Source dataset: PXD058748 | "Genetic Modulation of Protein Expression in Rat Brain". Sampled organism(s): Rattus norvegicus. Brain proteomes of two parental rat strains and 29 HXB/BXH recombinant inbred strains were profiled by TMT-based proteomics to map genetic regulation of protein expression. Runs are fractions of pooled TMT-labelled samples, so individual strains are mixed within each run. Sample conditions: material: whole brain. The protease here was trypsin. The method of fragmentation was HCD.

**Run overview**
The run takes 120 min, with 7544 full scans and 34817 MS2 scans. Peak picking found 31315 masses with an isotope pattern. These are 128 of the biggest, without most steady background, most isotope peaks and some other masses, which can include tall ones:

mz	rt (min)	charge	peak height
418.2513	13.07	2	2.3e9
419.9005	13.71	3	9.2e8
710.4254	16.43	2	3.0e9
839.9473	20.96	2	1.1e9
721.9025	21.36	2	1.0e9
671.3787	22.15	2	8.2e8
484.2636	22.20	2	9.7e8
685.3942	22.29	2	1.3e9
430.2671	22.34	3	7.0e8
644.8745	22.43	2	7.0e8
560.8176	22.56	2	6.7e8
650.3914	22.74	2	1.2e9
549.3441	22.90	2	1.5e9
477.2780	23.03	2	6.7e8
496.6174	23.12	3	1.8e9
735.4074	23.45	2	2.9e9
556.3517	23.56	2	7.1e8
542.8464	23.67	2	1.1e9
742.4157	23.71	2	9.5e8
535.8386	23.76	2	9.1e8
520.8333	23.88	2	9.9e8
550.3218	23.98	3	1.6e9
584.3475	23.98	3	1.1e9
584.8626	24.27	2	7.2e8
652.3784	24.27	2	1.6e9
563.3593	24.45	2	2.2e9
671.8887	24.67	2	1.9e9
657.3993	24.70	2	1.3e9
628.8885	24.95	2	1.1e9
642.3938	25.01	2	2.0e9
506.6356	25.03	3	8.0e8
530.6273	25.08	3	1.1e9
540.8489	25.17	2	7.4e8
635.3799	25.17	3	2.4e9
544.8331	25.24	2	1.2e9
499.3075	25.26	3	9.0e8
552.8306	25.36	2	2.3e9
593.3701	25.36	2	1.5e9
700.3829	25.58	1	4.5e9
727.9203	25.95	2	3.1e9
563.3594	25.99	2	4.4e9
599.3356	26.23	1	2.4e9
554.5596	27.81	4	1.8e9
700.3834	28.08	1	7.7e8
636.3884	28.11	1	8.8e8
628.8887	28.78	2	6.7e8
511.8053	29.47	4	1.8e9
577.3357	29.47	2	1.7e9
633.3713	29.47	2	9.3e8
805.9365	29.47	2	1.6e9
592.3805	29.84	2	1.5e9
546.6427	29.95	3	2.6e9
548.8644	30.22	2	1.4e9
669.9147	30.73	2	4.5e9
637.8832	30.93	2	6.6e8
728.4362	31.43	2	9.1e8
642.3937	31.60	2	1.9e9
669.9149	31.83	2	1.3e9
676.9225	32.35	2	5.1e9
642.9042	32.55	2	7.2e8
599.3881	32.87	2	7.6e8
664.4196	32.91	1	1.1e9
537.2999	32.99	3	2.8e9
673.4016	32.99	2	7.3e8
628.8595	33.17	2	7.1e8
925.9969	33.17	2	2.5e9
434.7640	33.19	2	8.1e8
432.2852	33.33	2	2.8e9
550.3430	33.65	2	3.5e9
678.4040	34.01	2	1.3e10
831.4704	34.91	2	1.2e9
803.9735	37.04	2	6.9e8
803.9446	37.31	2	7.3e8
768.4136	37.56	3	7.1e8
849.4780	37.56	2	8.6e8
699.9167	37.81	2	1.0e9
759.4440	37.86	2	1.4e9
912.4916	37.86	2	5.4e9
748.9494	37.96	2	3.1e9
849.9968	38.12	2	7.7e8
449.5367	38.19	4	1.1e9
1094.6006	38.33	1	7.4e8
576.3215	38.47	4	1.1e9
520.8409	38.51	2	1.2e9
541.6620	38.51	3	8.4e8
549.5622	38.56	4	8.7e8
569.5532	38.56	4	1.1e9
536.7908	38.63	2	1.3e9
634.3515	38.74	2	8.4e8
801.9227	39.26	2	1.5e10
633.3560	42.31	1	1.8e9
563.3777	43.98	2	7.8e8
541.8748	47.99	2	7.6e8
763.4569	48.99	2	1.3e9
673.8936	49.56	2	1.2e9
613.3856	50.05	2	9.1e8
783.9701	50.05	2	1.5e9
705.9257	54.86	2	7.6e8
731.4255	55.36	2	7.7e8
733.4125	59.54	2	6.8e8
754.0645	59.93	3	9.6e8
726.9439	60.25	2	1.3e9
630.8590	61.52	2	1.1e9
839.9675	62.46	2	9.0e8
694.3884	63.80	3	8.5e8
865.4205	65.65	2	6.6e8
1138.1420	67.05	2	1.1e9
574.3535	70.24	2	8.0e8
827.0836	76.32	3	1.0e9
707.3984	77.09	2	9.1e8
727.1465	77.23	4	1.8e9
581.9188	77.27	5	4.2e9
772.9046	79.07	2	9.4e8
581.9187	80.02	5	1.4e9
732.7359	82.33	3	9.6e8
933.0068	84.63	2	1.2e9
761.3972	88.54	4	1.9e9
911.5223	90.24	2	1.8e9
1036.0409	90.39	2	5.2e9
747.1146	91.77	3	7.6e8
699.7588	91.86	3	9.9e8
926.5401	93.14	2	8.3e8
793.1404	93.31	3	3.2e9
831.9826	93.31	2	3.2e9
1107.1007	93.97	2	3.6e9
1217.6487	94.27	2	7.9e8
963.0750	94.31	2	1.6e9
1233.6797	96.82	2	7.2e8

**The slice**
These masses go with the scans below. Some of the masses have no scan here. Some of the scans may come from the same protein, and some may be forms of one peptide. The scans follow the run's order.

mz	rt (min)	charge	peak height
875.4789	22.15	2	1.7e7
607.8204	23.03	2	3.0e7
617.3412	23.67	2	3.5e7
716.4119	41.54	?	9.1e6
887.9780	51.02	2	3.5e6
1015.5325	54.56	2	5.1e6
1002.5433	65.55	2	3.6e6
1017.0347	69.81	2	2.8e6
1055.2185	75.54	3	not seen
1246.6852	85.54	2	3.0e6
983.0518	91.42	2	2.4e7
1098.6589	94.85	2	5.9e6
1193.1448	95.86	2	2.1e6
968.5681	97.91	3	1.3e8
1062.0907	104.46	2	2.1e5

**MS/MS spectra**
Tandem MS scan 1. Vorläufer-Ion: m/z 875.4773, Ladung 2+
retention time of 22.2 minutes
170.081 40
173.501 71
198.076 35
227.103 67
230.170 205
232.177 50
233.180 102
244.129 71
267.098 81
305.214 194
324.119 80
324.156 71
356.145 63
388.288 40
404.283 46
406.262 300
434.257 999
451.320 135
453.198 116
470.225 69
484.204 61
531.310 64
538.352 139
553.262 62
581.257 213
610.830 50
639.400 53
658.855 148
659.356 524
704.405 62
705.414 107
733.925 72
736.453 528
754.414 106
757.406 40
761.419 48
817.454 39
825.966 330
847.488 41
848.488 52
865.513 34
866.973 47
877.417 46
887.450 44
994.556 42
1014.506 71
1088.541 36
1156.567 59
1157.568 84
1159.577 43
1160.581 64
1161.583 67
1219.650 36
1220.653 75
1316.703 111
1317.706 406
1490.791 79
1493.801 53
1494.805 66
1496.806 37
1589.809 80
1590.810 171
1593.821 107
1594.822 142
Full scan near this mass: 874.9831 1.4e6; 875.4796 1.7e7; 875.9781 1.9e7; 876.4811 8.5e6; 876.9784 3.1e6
What it could be:
1) (+304.21)-EPPEEQPTSK(+304.21) - 99%
Marked peaks:
| m/z | ion |
|---|---|
| 305.214 | whole tag |
| 324.156 | int. PPE |
| 356.145 | int. PEE |
| 406.262 | a1 |
| 434.257 | b1 |
| 451.320 | y1 |
| 453.198 | int. PPEE |
| 484.204 | int. PEEQ |
| 531.310 | b2 |
| 538.352 | y2 |
| 581.257 | int. PPEEQ |
| 639.400 | y3 |
| 658.855 | y9^2 |
| 736.453 | y4 |
| 757.406 | b4 |
| 847.488 | y5-NH3 |
| 866.973 | p-NH3^2 |
| 1014.506 | b6 |
| 1219.650 | y8 |
| 1316.703 | y9 |

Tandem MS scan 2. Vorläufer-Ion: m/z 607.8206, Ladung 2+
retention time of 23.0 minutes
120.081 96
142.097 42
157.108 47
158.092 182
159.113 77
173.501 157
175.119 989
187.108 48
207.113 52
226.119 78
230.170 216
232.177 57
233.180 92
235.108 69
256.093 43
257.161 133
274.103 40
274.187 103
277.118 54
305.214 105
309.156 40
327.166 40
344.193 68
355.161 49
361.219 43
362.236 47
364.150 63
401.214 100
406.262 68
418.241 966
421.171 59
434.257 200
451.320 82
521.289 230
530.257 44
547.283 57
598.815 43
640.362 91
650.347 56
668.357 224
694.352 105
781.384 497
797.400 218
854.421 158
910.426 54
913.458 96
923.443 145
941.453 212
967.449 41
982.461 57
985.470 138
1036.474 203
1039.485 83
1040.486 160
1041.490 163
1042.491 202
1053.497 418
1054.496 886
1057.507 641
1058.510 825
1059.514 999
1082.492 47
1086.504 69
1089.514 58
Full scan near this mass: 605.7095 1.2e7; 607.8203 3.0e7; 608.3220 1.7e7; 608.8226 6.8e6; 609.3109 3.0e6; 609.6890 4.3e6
What it could be:
1) (+304.21)-ESFEGSVR - 99%
Marked peaks:
| m/z | ion |
|---|---|
| 120.081 | immonium F |
| 157.108 | y1-H2O |
| 158.092 | y1-NH3 |
| 159.113 | int. SV-CO |
| 175.119 | y1 |
| 187.108 | int. SV |
| 207.113 | int. SF-CO |
| 235.108 | int. SF |
| 256.093 | int. EGS-H2O |
| 257.161 | y2-NH3 |
| 274.103 | int. EGS |
| 274.187 | y2 |
| 277.118 | int. FE |
| 305.214 | whole tag |
| 344.193 | y3-NH3 |
| 361.219 | y3 |
| 364.150 | int. SFE |
| 401.214 | y4-NH3 |
| 406.262 | a1 |
| 418.241 | y4 |
| 421.171 | int. SFEG |
| 434.257 | b1 |
| 521.289 | b2 |
| 530.257 | y5-NH3 |
| 547.283 | y5 |
| 598.815 | p-H2O^2 |
| 640.362 | a3 |
| 650.347 | b3-H2O |
| 668.357 | b3 |
| 694.352 | y6 |
| 781.384 | y7 |
| 797.400 | b4 |
| 854.421 | b5 |
| 913.458 | a6 |
| 923.443 | b6-H2O |
| 941.453 | b6 |

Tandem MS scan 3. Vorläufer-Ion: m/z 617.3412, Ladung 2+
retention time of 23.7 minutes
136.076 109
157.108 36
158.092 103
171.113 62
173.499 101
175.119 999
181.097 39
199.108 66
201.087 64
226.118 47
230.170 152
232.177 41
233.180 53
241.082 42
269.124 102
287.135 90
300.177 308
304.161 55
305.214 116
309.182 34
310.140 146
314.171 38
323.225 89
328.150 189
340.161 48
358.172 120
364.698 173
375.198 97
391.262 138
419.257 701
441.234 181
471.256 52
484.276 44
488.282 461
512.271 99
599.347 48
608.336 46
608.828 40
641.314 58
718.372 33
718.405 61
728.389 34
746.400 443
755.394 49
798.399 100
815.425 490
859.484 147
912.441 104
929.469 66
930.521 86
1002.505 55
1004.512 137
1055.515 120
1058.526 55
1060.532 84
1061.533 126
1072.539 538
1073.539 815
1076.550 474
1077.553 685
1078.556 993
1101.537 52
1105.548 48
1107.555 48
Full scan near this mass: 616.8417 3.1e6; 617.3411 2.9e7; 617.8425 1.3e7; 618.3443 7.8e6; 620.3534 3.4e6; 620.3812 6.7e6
What it could be:
1) (+304.21)-NPTELAER - 99%
Marked peaks:
| m/z | ion |
|---|---|
| 157.108 | y1-H2O |
| 158.092 | y1-NH3 |
| 175.119 | y1 |
| 287.135 | y2-NH3 |
| 304.161 | y2 |
| 305.214 | whole tag |
| 310.140 | int. PTE-H2O |
| 314.171 | int. ELA |
| 328.150 | int. PTE |
| 358.172 | y3-NH3 |
| 375.198 | y3 |
| 391.262 | a1 |
| 419.257 | b1 |
| 441.234 | int. PTEL |
| 471.256 | y4-NH3 |
| 488.282 | y4 |
| 512.271 | int. PTELA |
| 599.347 | b3-H2O |
| 608.336 | p-H2O^2 |
| 608.828 | p-NH3^2 |
| 641.314 | int. PTELAE |
| 718.372 | y6 |
| 718.405 | a4 |
| 728.389 | b4-H2O |
| 746.400 | b4 |
| 798.399 | y7-NH3 |
| 815.425 | y7 |
| 859.484 | b5 |
| 930.521 | b6 |

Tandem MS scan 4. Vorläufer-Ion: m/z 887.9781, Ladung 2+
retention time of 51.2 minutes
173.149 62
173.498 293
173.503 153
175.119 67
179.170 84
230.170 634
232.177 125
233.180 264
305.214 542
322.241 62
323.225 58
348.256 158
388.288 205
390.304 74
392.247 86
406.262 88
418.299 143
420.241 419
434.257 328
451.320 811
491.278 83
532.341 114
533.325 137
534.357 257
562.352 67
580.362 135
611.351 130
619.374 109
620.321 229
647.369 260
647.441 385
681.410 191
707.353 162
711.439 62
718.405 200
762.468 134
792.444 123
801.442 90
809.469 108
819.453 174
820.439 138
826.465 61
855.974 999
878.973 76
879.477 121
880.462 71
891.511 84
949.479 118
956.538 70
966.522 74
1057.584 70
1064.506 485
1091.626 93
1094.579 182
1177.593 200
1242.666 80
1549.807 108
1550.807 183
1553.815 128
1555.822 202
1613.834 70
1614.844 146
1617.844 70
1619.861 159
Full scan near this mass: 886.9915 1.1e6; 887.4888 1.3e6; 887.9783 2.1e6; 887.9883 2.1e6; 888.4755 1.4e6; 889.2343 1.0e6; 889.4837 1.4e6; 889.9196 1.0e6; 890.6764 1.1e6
What it could be:
1) (+304.21)-EGESLEDLM(+15.99)K(+304.21) - 90%
Marked peaks:
| m/z | ion |
|---|---|
| 305.214 | whole tag |
| 406.262 | a1 |
| 434.257 | b1 |
| 451.320 | y1 |
| 491.278 | b2 |
| 534.357 | y2-CH4SO |
| 620.321 | b3 |
| 647.441 | y3-CH4SO |
| 707.353 | b4 |
| 711.439 | y3 |
| 762.468 | y4-CH4SO |
| 792.444 | a5 |
| 820.439 | b5 |
| 826.465 | y4 |
| 855.974 | p-CH4SO^2 |
| 878.973 | p-H2O^2 |
| 879.477 | p-H2O^2 iso1 |
| 891.511 | y5-CH4SO |
| 949.479 | b6 |
| 1064.506 | b7 |
| 1091.626 | y7-CH4SO |
| 1177.593 | b8 |

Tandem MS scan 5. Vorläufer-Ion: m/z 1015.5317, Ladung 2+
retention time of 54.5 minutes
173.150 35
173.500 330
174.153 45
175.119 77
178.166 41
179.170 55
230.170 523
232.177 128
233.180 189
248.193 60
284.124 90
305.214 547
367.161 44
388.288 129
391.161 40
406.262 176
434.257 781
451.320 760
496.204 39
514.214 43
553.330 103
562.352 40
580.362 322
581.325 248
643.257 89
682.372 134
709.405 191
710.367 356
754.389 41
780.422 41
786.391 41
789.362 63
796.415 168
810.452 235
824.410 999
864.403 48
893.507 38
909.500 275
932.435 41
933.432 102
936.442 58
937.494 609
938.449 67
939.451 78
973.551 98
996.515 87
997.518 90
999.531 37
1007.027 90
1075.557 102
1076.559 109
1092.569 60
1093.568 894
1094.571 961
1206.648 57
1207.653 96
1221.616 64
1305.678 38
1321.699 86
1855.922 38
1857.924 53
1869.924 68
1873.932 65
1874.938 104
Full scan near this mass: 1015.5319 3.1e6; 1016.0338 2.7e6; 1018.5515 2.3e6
What it could be:
1) (+304.21)-EFENLPGETEEK(+304.21) - 99%
Marked peaks:
| m/z | ion |
|---|---|
| 284.124 | int. PGE |
| 305.214 | whole tag |
| 391.161 | int. FEN |
| 406.262 | a1 |
| 434.257 | b1 |
| 451.320 | y1 |
| 514.214 | int. PGETE |
| 553.330 | a2 |
| 562.352 | y2-H2O |
| 580.362 | y2 |
| 581.325 | b2 |
| 643.257 | int. PGETEE |
| 682.372 | a3 |
| 709.405 | y3 |
| 710.367 | b3 |
| 796.415 | a4 |
| 810.452 | y4 |
| 824.410 | b4 |
| 909.500 | a5 |
| 937.494 | b5 |
| 996.515 | y6 |
| 997.518 | y6 iso1 |
| 1007.027 | p-NH3^2 |
| 1075.557 | y7-H2O |
| 1076.559 | y7-H2O iso1 |
| 1093.568 | y7 |
| 1094.571 | y7 iso1 |
| 1206.648 | y8 |

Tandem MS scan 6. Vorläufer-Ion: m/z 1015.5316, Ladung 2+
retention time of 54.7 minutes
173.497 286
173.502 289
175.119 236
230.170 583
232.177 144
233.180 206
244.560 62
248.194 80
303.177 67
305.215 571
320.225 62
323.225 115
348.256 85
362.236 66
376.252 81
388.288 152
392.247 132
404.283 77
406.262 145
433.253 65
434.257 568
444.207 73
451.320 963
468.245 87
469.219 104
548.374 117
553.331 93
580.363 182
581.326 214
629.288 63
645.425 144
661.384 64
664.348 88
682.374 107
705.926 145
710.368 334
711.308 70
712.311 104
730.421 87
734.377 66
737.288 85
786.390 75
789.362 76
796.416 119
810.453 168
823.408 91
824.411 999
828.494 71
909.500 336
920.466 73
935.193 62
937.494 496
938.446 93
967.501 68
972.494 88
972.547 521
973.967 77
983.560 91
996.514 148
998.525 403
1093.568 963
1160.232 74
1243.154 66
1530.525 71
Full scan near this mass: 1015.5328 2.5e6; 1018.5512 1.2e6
Same precursor as scan 5 and at about the same time. Recurring here: scan 5's b3, b4, b5, y1, y2, y4, y6 and y7.
What it could be:
1) (+304.21)-EFENLPGETEEK(+304.21) - 99%
Marked peaks:
| m/z | ion |
|---|---|
| 305.215 | whole tag |
| 406.262 | a1 |
| 434.257 | b1 |
| 451.320 | y1 |
| 553.331 | a2 |
| 580.363 | y2 |
| 581.326 | b2 |
| 682.374 | a3 |
| 710.368 | b3 |
| 796.416 | a4 |
| 810.453 | y4 |
| 824.411 | b4 |
| 909.500 | a5 |
| 920.466 | b5-NH3 |
| 937.494 | b5 |
| 996.514 | y6 |
| 1093.568 | y7 |

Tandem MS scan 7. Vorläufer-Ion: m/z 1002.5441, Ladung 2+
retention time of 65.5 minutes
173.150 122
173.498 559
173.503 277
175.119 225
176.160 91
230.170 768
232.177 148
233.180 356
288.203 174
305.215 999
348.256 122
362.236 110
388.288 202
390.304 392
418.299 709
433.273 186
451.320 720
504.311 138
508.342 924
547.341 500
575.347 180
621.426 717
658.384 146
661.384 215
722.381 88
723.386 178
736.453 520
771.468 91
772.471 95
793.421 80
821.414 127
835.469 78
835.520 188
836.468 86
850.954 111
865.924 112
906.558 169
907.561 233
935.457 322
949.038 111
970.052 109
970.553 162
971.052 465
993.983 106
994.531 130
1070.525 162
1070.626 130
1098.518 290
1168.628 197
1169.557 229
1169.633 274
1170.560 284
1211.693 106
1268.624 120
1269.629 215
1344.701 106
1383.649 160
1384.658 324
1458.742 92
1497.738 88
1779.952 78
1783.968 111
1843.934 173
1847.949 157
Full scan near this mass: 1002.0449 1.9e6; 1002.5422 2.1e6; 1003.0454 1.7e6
What it could be:
1) (+304.21)-LENC(+57.02)NYAVDLGK(+304.21) - 90%
Marked peaks:
| m/z | ion |
|---|---|
| 305.215 | whole tag |
| 390.304 | a1 |
| 418.299 | b1 |
| 451.320 | y1 |
| 508.342 | y2 |
| 547.341 | b2 |
| 621.426 | y3 |
| 661.384 | b3 |
| 736.453 | y4 |
| 793.421 | a4 |
| 821.414 | b4 |
| 835.520 | y5 |
| 906.558 | y6 |
| 935.457 | b5 |
| 1070.525 | a6 |
| 1098.518 | b6 |
| 1169.557 | b7 |
| 1170.560 | b7 iso1 |
| 1268.624 | b8 |
| 1383.649 | b9 |
Probably mixed in: (+304.21)-GAAAM(+15.99)IPGPQTVATEIR (2+), giving y1 175.119, y2 288.203, b2 433.273, b3 504.311, b4 575.347, b5 722.381, b6 835.469, y11 1168.628

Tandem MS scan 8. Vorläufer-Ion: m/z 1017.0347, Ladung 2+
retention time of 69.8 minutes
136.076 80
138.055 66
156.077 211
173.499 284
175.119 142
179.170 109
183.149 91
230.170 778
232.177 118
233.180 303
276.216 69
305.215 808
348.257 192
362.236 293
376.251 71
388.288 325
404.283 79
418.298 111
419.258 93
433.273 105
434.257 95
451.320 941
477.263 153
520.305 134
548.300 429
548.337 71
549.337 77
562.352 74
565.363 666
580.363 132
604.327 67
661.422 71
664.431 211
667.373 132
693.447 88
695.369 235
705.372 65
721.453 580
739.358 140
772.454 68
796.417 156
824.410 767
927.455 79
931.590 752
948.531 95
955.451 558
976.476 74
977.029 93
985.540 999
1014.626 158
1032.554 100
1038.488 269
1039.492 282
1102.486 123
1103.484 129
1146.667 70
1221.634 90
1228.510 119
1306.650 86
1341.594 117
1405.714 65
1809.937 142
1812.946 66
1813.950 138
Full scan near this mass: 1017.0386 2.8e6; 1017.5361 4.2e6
What it could be:
1) (+304.21)-GGEFEMM(+15.99)PLGVNK(+304.21) - 98%
Marked peaks:
| m/z | ion |
|---|---|
| 305.215 | whole tag |
| 362.236 | b1 |
| 419.258 | b2 |
| 451.320 | y1 |
| 520.305 | a3 |
| 548.300 | b3 |
| 548.337 | y2-NH3 |
| 565.363 | y2 |
| 664.431 | y3 |
| 667.373 | a4 |
| 695.369 | b4 |
| 721.453 | y4 |
| 796.417 | a5 |
| 824.410 | b5 |
| 927.455 | a6 |
| 931.590 | y6 |
| 955.451 | b6 |
| 1014.626 | y7-CH4SO |
| 1038.488 | b7-CH4SO |
| 1039.492 | b7-CH4SO iso1 |
| 1102.486 | b7 |
| 1103.484 | b7 iso1 |

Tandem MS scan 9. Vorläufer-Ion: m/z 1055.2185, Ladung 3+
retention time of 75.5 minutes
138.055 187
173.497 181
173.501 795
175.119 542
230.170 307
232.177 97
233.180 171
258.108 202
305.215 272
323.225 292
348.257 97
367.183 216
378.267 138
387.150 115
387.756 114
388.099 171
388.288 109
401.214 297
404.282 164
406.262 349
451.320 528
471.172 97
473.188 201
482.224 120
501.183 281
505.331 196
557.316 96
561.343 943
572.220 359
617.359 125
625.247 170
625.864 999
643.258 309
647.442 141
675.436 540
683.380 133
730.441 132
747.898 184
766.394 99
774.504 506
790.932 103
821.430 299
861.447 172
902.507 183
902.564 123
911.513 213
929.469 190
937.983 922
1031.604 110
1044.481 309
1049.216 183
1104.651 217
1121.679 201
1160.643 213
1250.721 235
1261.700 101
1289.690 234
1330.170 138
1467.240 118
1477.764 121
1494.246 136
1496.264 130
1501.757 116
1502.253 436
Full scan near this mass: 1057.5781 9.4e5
What it could be:
1) (+304.21)-TVGLVQEEEPGPEEDEPLLLQRPER - 99%
Marked peaks:
| m/z | ion |
|---|---|
| 175.119 | y1 |
| 258.108 | int. QE |
| 305.215 | whole tag |
| 378.267 | a1 |
| 387.150 | int. QEE |
| 401.214 | y3 |
| 406.262 | b1 |
| 471.172 | int. PEED |
| 505.331 | b2 |
| 557.316 | y4 |
| 561.343 | y9^2 |
| 625.247 | int. PGPEED |
| 625.864 | y10^2 |
| 647.442 | a4 |
| 675.436 | b4 |
| 683.380 | y11^2 |
| 747.898 | y12^2 |
| 774.504 | b5 |
| 902.564 | b6 |
| 929.469 | y16-NH3^2 |
| 937.983 | y16^2 |
| 1031.604 | b7 |
| 1049.216 | p-H2O^3 |
| 1104.651 | y9-NH3 |
| 1121.679 | y9 |
| 1160.643 | b8 |
| 1250.721 | y10 |
| 1261.700 | a9 |
| 1289.690 | b9 |
| 1330.170 | y23^2 |
| 1477.764 | y12-NH3 |

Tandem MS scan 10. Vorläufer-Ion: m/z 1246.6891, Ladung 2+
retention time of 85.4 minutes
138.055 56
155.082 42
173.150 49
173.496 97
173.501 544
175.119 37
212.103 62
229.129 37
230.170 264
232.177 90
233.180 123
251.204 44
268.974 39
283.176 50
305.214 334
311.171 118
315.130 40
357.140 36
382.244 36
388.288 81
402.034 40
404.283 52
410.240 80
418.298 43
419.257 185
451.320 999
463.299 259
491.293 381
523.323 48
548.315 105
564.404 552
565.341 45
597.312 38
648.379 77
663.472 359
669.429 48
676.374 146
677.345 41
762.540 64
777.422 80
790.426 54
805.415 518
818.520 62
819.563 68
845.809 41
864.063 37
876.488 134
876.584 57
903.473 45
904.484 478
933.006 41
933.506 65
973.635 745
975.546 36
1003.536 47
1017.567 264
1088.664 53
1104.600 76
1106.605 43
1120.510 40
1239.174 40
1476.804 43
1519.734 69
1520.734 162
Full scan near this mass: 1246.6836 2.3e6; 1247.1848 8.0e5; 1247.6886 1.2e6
What it could be:
1) (+304.21)-WGQEVISGNEDPGGVVLK(+304.21) - 99%
Marked peaks:
| m/z | ion |
|---|---|
| 155.082 | int. PG |
| 212.103 | int. PGG |
| 305.214 | whole tag |
| 311.171 | int. PGGV |
| 315.130 | int. GQE |
| 410.240 | int. PGGVV |
| 451.320 | y1 |
| 463.299 | a1 |
| 491.293 | b1 |
| 523.323 | int. PGGVVL |
| 548.315 | b2 |
| 564.404 | y2 |
| 648.379 | a3 |
| 663.472 | y3 |
| 676.374 | b3 |
| 762.540 | y4 |
| 777.422 | a4 |
| 805.415 | b4 |
| 819.563 | y5 |
| 876.488 | a5 |
| 876.584 | y6 |
| 904.484 | b5 |
| 973.635 | y7 |
| 1017.567 | b6 |
| 1088.664 | y8 |
| 1104.600 | b7 |
| 1519.734 | b11 |

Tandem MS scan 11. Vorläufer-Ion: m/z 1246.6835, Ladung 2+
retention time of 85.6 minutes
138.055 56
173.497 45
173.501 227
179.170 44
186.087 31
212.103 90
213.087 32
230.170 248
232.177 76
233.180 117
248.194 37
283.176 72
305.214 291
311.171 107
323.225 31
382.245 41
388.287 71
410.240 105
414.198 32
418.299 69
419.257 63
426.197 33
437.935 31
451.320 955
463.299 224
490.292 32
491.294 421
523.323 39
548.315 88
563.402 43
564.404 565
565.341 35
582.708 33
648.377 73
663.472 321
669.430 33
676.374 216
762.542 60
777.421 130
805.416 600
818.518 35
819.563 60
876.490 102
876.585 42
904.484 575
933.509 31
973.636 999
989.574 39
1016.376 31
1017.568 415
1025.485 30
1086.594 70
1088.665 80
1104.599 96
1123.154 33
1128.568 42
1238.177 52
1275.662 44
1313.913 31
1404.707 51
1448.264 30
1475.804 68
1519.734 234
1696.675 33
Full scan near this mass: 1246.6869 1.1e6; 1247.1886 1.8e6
Same precursor as scan 10 and at about the same time. Recurring here: that scan's y1, y2, y3, y4, y5, y6, y7 and y8.
What it could be:
1) (+304.21)-WGQEVISGNEDPGGVVLK(+304.21) - 99%
Marked peaks:
| m/z | ion |
|---|---|
| 186.087 | int. GQ |
| 212.103 | int. PGG |
| 213.087 | int. DP |
| 305.214 | whole tag |
| 311.171 | int. PGGV |
| 410.240 | int. PGGVV |
| 414.198 | int. GQEV |
| 451.320 | y1 |
| 463.299 | a1 |
| 491.294 | b1 |
| 523.323 | int. PGGVVL |
| 548.315 | b2 |
| 564.404 | y2 |
| 648.377 | a3 |
| 663.472 | y3 |
| 676.374 | b3 |
| 762.542 | y4 |
| 777.421 | a4 |
| 805.416 | b4 |
| 819.563 | y5 |
| 876.490 | a5 |
| 876.585 | y6 |
| 904.484 | b5 |
| 973.636 | y7 |
| 989.574 | a6 |
| 1017.568 | b6 |
| 1086.594 | b7-H2O |
| 1088.665 | y8 |
| 1104.599 | b7 |
| 1238.177 | p-NH3^2 |
| 1275.662 | b9 |
| 1404.707 | b10 |
| 1475.804 | y12 |
| 1519.734 | b11 |

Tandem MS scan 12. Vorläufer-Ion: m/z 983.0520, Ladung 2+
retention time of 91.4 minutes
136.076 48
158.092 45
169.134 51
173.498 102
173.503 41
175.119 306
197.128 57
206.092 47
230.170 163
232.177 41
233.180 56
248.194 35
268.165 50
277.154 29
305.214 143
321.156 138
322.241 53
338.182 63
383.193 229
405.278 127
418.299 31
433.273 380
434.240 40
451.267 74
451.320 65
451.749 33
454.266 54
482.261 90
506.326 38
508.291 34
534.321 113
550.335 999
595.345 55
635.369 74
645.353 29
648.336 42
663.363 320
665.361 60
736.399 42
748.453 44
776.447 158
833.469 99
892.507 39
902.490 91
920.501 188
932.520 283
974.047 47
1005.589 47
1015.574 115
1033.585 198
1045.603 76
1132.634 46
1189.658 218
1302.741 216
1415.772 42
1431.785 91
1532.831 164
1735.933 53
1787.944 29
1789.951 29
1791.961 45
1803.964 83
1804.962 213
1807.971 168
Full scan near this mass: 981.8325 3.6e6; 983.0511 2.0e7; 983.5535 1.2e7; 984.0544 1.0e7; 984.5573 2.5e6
What it could be:
1) (+304.21)-QTELGSLPVADVLYR - 99%
Marked peaks:
| m/z | ion |
|---|---|
| 136.076 | immonium Y |
| 158.092 | y1-NH3 |
| 169.134 | int. PV-CO |
| 175.119 | y1 |
| 197.128 | int. PV |
| 268.165 | int. PVA |
| 277.154 | int. LY |
| 305.214 | whole tag |
| 321.156 | y2-NH3 |
| 338.182 | y2 |
| 383.193 | int. PVAD |
| 405.278 | a1 |
| 433.273 | b1 |
| 434.240 | y3-NH3 |
| 451.267 | y3 |
| 482.261 | int. PVADV |
| 506.326 | a2 |
| 534.321 | b2 |
| 550.335 | y4 |
| 595.345 | int. PVADVL |
| 635.369 | a3 |
| 645.353 | b3-H2O |
| 648.336 | y5-NH3 |
| 663.363 | b3 |
| 665.361 | y5 |
| 736.399 | y6 |
| 748.453 | a4 |
| 776.447 | b4 |
| 833.469 | b5 |
| 892.507 | a6 |
| 902.490 | b6-H2O |
| 920.501 | b6 |
| 932.520 | y8 |
| 974.047 | p-H2O^2 |
| 1005.589 | a7 |
| 1015.574 | b7-H2O |
| 1033.585 | b7 |
| 1045.603 | y9 |
| 1132.634 | y10 |
| 1189.658 | y11 |
| 1302.741 | y12 |
| 1415.772 | b11 |
| 1431.785 | y13 |
| 1532.831 | y14 |

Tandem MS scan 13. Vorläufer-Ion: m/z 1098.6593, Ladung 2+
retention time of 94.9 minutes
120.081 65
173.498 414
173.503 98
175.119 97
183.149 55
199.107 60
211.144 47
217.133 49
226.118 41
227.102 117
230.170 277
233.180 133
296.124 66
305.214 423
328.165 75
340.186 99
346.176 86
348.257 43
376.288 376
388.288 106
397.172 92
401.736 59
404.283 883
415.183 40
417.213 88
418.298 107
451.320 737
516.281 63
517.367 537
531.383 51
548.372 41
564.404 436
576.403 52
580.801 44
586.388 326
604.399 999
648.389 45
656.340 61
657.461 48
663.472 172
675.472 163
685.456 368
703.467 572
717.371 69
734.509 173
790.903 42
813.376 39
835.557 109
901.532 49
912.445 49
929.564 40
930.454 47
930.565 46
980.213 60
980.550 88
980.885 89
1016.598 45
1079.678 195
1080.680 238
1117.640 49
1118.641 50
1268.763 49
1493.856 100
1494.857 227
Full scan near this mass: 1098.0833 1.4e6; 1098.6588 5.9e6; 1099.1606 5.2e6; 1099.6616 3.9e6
What it could be:
1) (+304.21)-VLSVPESTPFTAVLK(+304.21) - 99%
Marked peaks:
| m/z | ion |
|---|---|
| 120.081 | immonium F |
| 199.107 | int. TP |
| 227.102 | int. PE |
| 305.214 | whole tag |
| 328.165 | int. TPF-H2O |
| 346.176 | int. TPF |
| 376.288 | a1 |
| 404.283 | b1 |
| 415.183 | int. PEST |
| 417.213 | int. PFTA |
| 451.320 | y1 |
| 516.281 | int. PFTAV |
| 517.367 | b2 |
| 564.404 | y2 |
| 576.403 | a3 |
| 586.388 | b3-H2O |
| 604.399 | b3 |
| 663.472 | y3 |
| 675.472 | a4 |
| 685.456 | b4-H2O |
| 703.467 | b4 |
| 734.509 | y4 |
| 835.557 | y5 |
| 929.564 | b6 |
| 930.565 | b6 iso1 |
| 1016.598 | b7 |
| 1079.678 | y7 |
| 1080.680 | y7 iso1 |
| 1117.640 | b8 |
| 1118.641 | b8 iso1 |
| 1493.856 | y11 |

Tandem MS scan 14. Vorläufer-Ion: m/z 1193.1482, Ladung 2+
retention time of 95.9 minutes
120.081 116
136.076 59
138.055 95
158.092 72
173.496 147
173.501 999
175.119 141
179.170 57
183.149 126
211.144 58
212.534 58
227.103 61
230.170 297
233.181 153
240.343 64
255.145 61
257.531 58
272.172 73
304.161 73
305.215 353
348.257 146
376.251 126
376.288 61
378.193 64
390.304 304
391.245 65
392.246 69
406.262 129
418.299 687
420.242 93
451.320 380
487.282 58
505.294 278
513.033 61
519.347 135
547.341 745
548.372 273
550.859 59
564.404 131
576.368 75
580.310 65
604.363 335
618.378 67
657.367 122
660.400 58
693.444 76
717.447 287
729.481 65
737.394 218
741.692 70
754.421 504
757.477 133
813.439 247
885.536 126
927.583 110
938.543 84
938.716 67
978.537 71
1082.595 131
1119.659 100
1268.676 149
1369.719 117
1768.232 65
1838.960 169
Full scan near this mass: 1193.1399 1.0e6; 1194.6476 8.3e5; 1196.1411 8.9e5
What it could be:
1) (+304.21)-LEPLQMTWGSLAPPLGNTR - 99%
Marked peaks:
| m/z | ion |
|---|---|
| 158.092 | y1-NH3 |
| 175.119 | y1 |
| 305.215 | whole tag |
| 390.304 | a1 |
| 418.299 | b1 |
| 519.347 | a2 |
| 547.341 | b2 |
| 580.310 | int. PPLGNT |
| 657.367 | y6 |
| 729.481 | a4 |
| 737.394 | y7-NH3 |
| 754.421 | y7 |
| 757.477 | b4 |
| 885.536 | b5 |
| 938.543 | y9 |
| 1082.595 | y11 |
| 1268.676 | y12 |
| 1369.719 | y13 |
| 1838.960 | y17 |

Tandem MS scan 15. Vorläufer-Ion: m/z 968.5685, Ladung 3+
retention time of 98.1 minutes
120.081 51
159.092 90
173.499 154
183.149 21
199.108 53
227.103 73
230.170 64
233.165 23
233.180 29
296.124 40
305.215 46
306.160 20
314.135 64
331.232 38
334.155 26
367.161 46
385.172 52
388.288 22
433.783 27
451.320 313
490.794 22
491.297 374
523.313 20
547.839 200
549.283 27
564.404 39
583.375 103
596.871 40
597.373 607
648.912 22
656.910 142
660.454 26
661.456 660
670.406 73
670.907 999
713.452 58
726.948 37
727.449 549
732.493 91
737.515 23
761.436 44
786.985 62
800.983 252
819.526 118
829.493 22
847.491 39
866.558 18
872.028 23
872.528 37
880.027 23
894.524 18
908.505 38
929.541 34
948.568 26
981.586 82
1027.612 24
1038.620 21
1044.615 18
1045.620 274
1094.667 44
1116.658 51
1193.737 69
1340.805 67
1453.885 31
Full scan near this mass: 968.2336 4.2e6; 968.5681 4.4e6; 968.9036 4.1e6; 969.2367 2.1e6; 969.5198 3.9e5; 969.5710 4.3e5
What it could be:
1) (+304.21)-K(+304.21)EDLVFIFWAPESAPLK(+304.21) as its M+1 isotope - 90%
Marked peaks:
| m/z | ion |
|---|---|
| 120.081 | immonium F |
| 159.092 | immonium W |
| 199.108 | int. PE-CO |
| 227.103 | int. PE |
| 296.124 | int. PES-H2O |
| 305.215 | whole tag |
| 306.160 | int. FW-CO |
| 314.135 | int. PES |
| 331.232 | y3^2 |
| 334.155 | int. FW |
| 385.172 | int. APES |
| 433.783 | b2^2 |
| 451.320 | y1 |
| 491.297 | b3^2 |
| 523.313 | y7^2 |
| 547.839 | b4^2 |
| 564.404 | y2 |
| 597.373 | b5^2 |
| 661.456 | y3 |
| 670.907 | b6^2 |
| 727.449 | b7^2 |
| 732.493 | y4 |
| 737.515 | b1 |
| 800.983 | b8^2 |
| 819.526 | y5 |
| 866.558 | b2 |
| 929.541 | b10^2 |
| 948.568 | y6 |
| 981.586 | b3 |
| 1027.612 | y7-H2O |
| 1045.620 | y7 |
| 1094.667 | b4 |
| 1116.658 | y8 |
| 1193.737 | b5 |
| 1340.805 | b6 |
| 1453.885 | b7 |

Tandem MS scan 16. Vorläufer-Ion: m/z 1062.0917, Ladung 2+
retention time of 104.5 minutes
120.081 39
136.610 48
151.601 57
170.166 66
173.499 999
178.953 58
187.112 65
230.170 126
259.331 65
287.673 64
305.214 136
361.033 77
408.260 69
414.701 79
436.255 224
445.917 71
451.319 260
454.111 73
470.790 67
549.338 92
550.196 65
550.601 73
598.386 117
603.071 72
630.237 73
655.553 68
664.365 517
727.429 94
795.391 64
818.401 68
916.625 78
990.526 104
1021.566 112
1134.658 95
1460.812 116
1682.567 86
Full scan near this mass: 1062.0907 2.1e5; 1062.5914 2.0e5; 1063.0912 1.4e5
What it could be:
1) (+304.21)-MLDPFLLFDEFK(+304.21) - 99%
Marked peaks:
| m/z | ion |
|---|---|
| 120.081 | immonium F |
| 305.214 | whole tag |
| 408.260 | a1 |
| 436.255 | b1 |
| 451.319 | y1 |
| 549.338 | b2 |
| 598.386 | y2 |
| 664.365 | b3 |
| 727.429 | y3 |
| 1021.566 | b6 |
| 1134.658 | b7 |

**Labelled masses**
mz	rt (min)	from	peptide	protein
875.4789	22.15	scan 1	(+304.21)-EPPEEQPTSK(+304.21)	Sparcl1
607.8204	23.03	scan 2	(+304.21)-ESFEGSVR	Ncl
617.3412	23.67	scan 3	(+304.21)-NPTELAER	Hectd4
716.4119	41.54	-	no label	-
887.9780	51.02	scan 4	(+304.21)-EGESLEDLM(+15.99)K(+304.21)	Lcp1
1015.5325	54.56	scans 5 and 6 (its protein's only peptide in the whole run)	(+304.21)-EFENLPGETEEK(+304.21)	Ttbk2 (rests on one peptide)
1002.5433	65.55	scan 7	(+304.21)-LENC(+57.02)NYAVDLGK(+304.21)	Lcp1
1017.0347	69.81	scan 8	(+304.21)-GGEFEMM(+15.99)PLGVNK(+304.21)	Mug1
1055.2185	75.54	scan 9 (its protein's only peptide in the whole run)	(+304.21)-TVGLVQEEEPGPEEDEPLLLQRPER	Utp14a (rests on one peptide)
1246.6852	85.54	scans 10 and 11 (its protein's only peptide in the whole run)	(+304.21)-WGQEVISGNEDPGGVVLK(+304.21)	Ddr1 (rests on one peptide)
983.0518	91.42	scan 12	(+304.21)-QTELGSLPVADVLYR	Hectd4
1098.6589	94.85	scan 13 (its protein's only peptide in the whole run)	(+304.21)-VLSVPESTPFTAVLK(+304.21)	Ufm1 (rests on one peptide)
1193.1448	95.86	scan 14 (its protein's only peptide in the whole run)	(+304.21)-LEPLQMTWGSLAPPLGNTR	Ppp6r1 (rests on one peptide)
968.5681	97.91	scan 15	(+304.21)-K(+304.21)EDLVFIFWAPESAPLK(+304.21) as its M+1 isotope	Cfl1
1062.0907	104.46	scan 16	(+304.21)-MLDPFLLFDEFK(+304.21)	Pir

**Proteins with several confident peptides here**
- Scans 3 and 12: 2 peptides of HECT domain E3 ubiquitin protein ligase 4 (Hectd4, A0A8I5ZZM0). These scans cover residues 151-158 and 332-346 of its 4506 residues.
- Scans 4 and 7: 2 peptides of Lymphocyte cytosolic protein 1 (Lcp1, A0A8I6G984). These scans cover residues 346-355 and 549-560 of its 719 residues.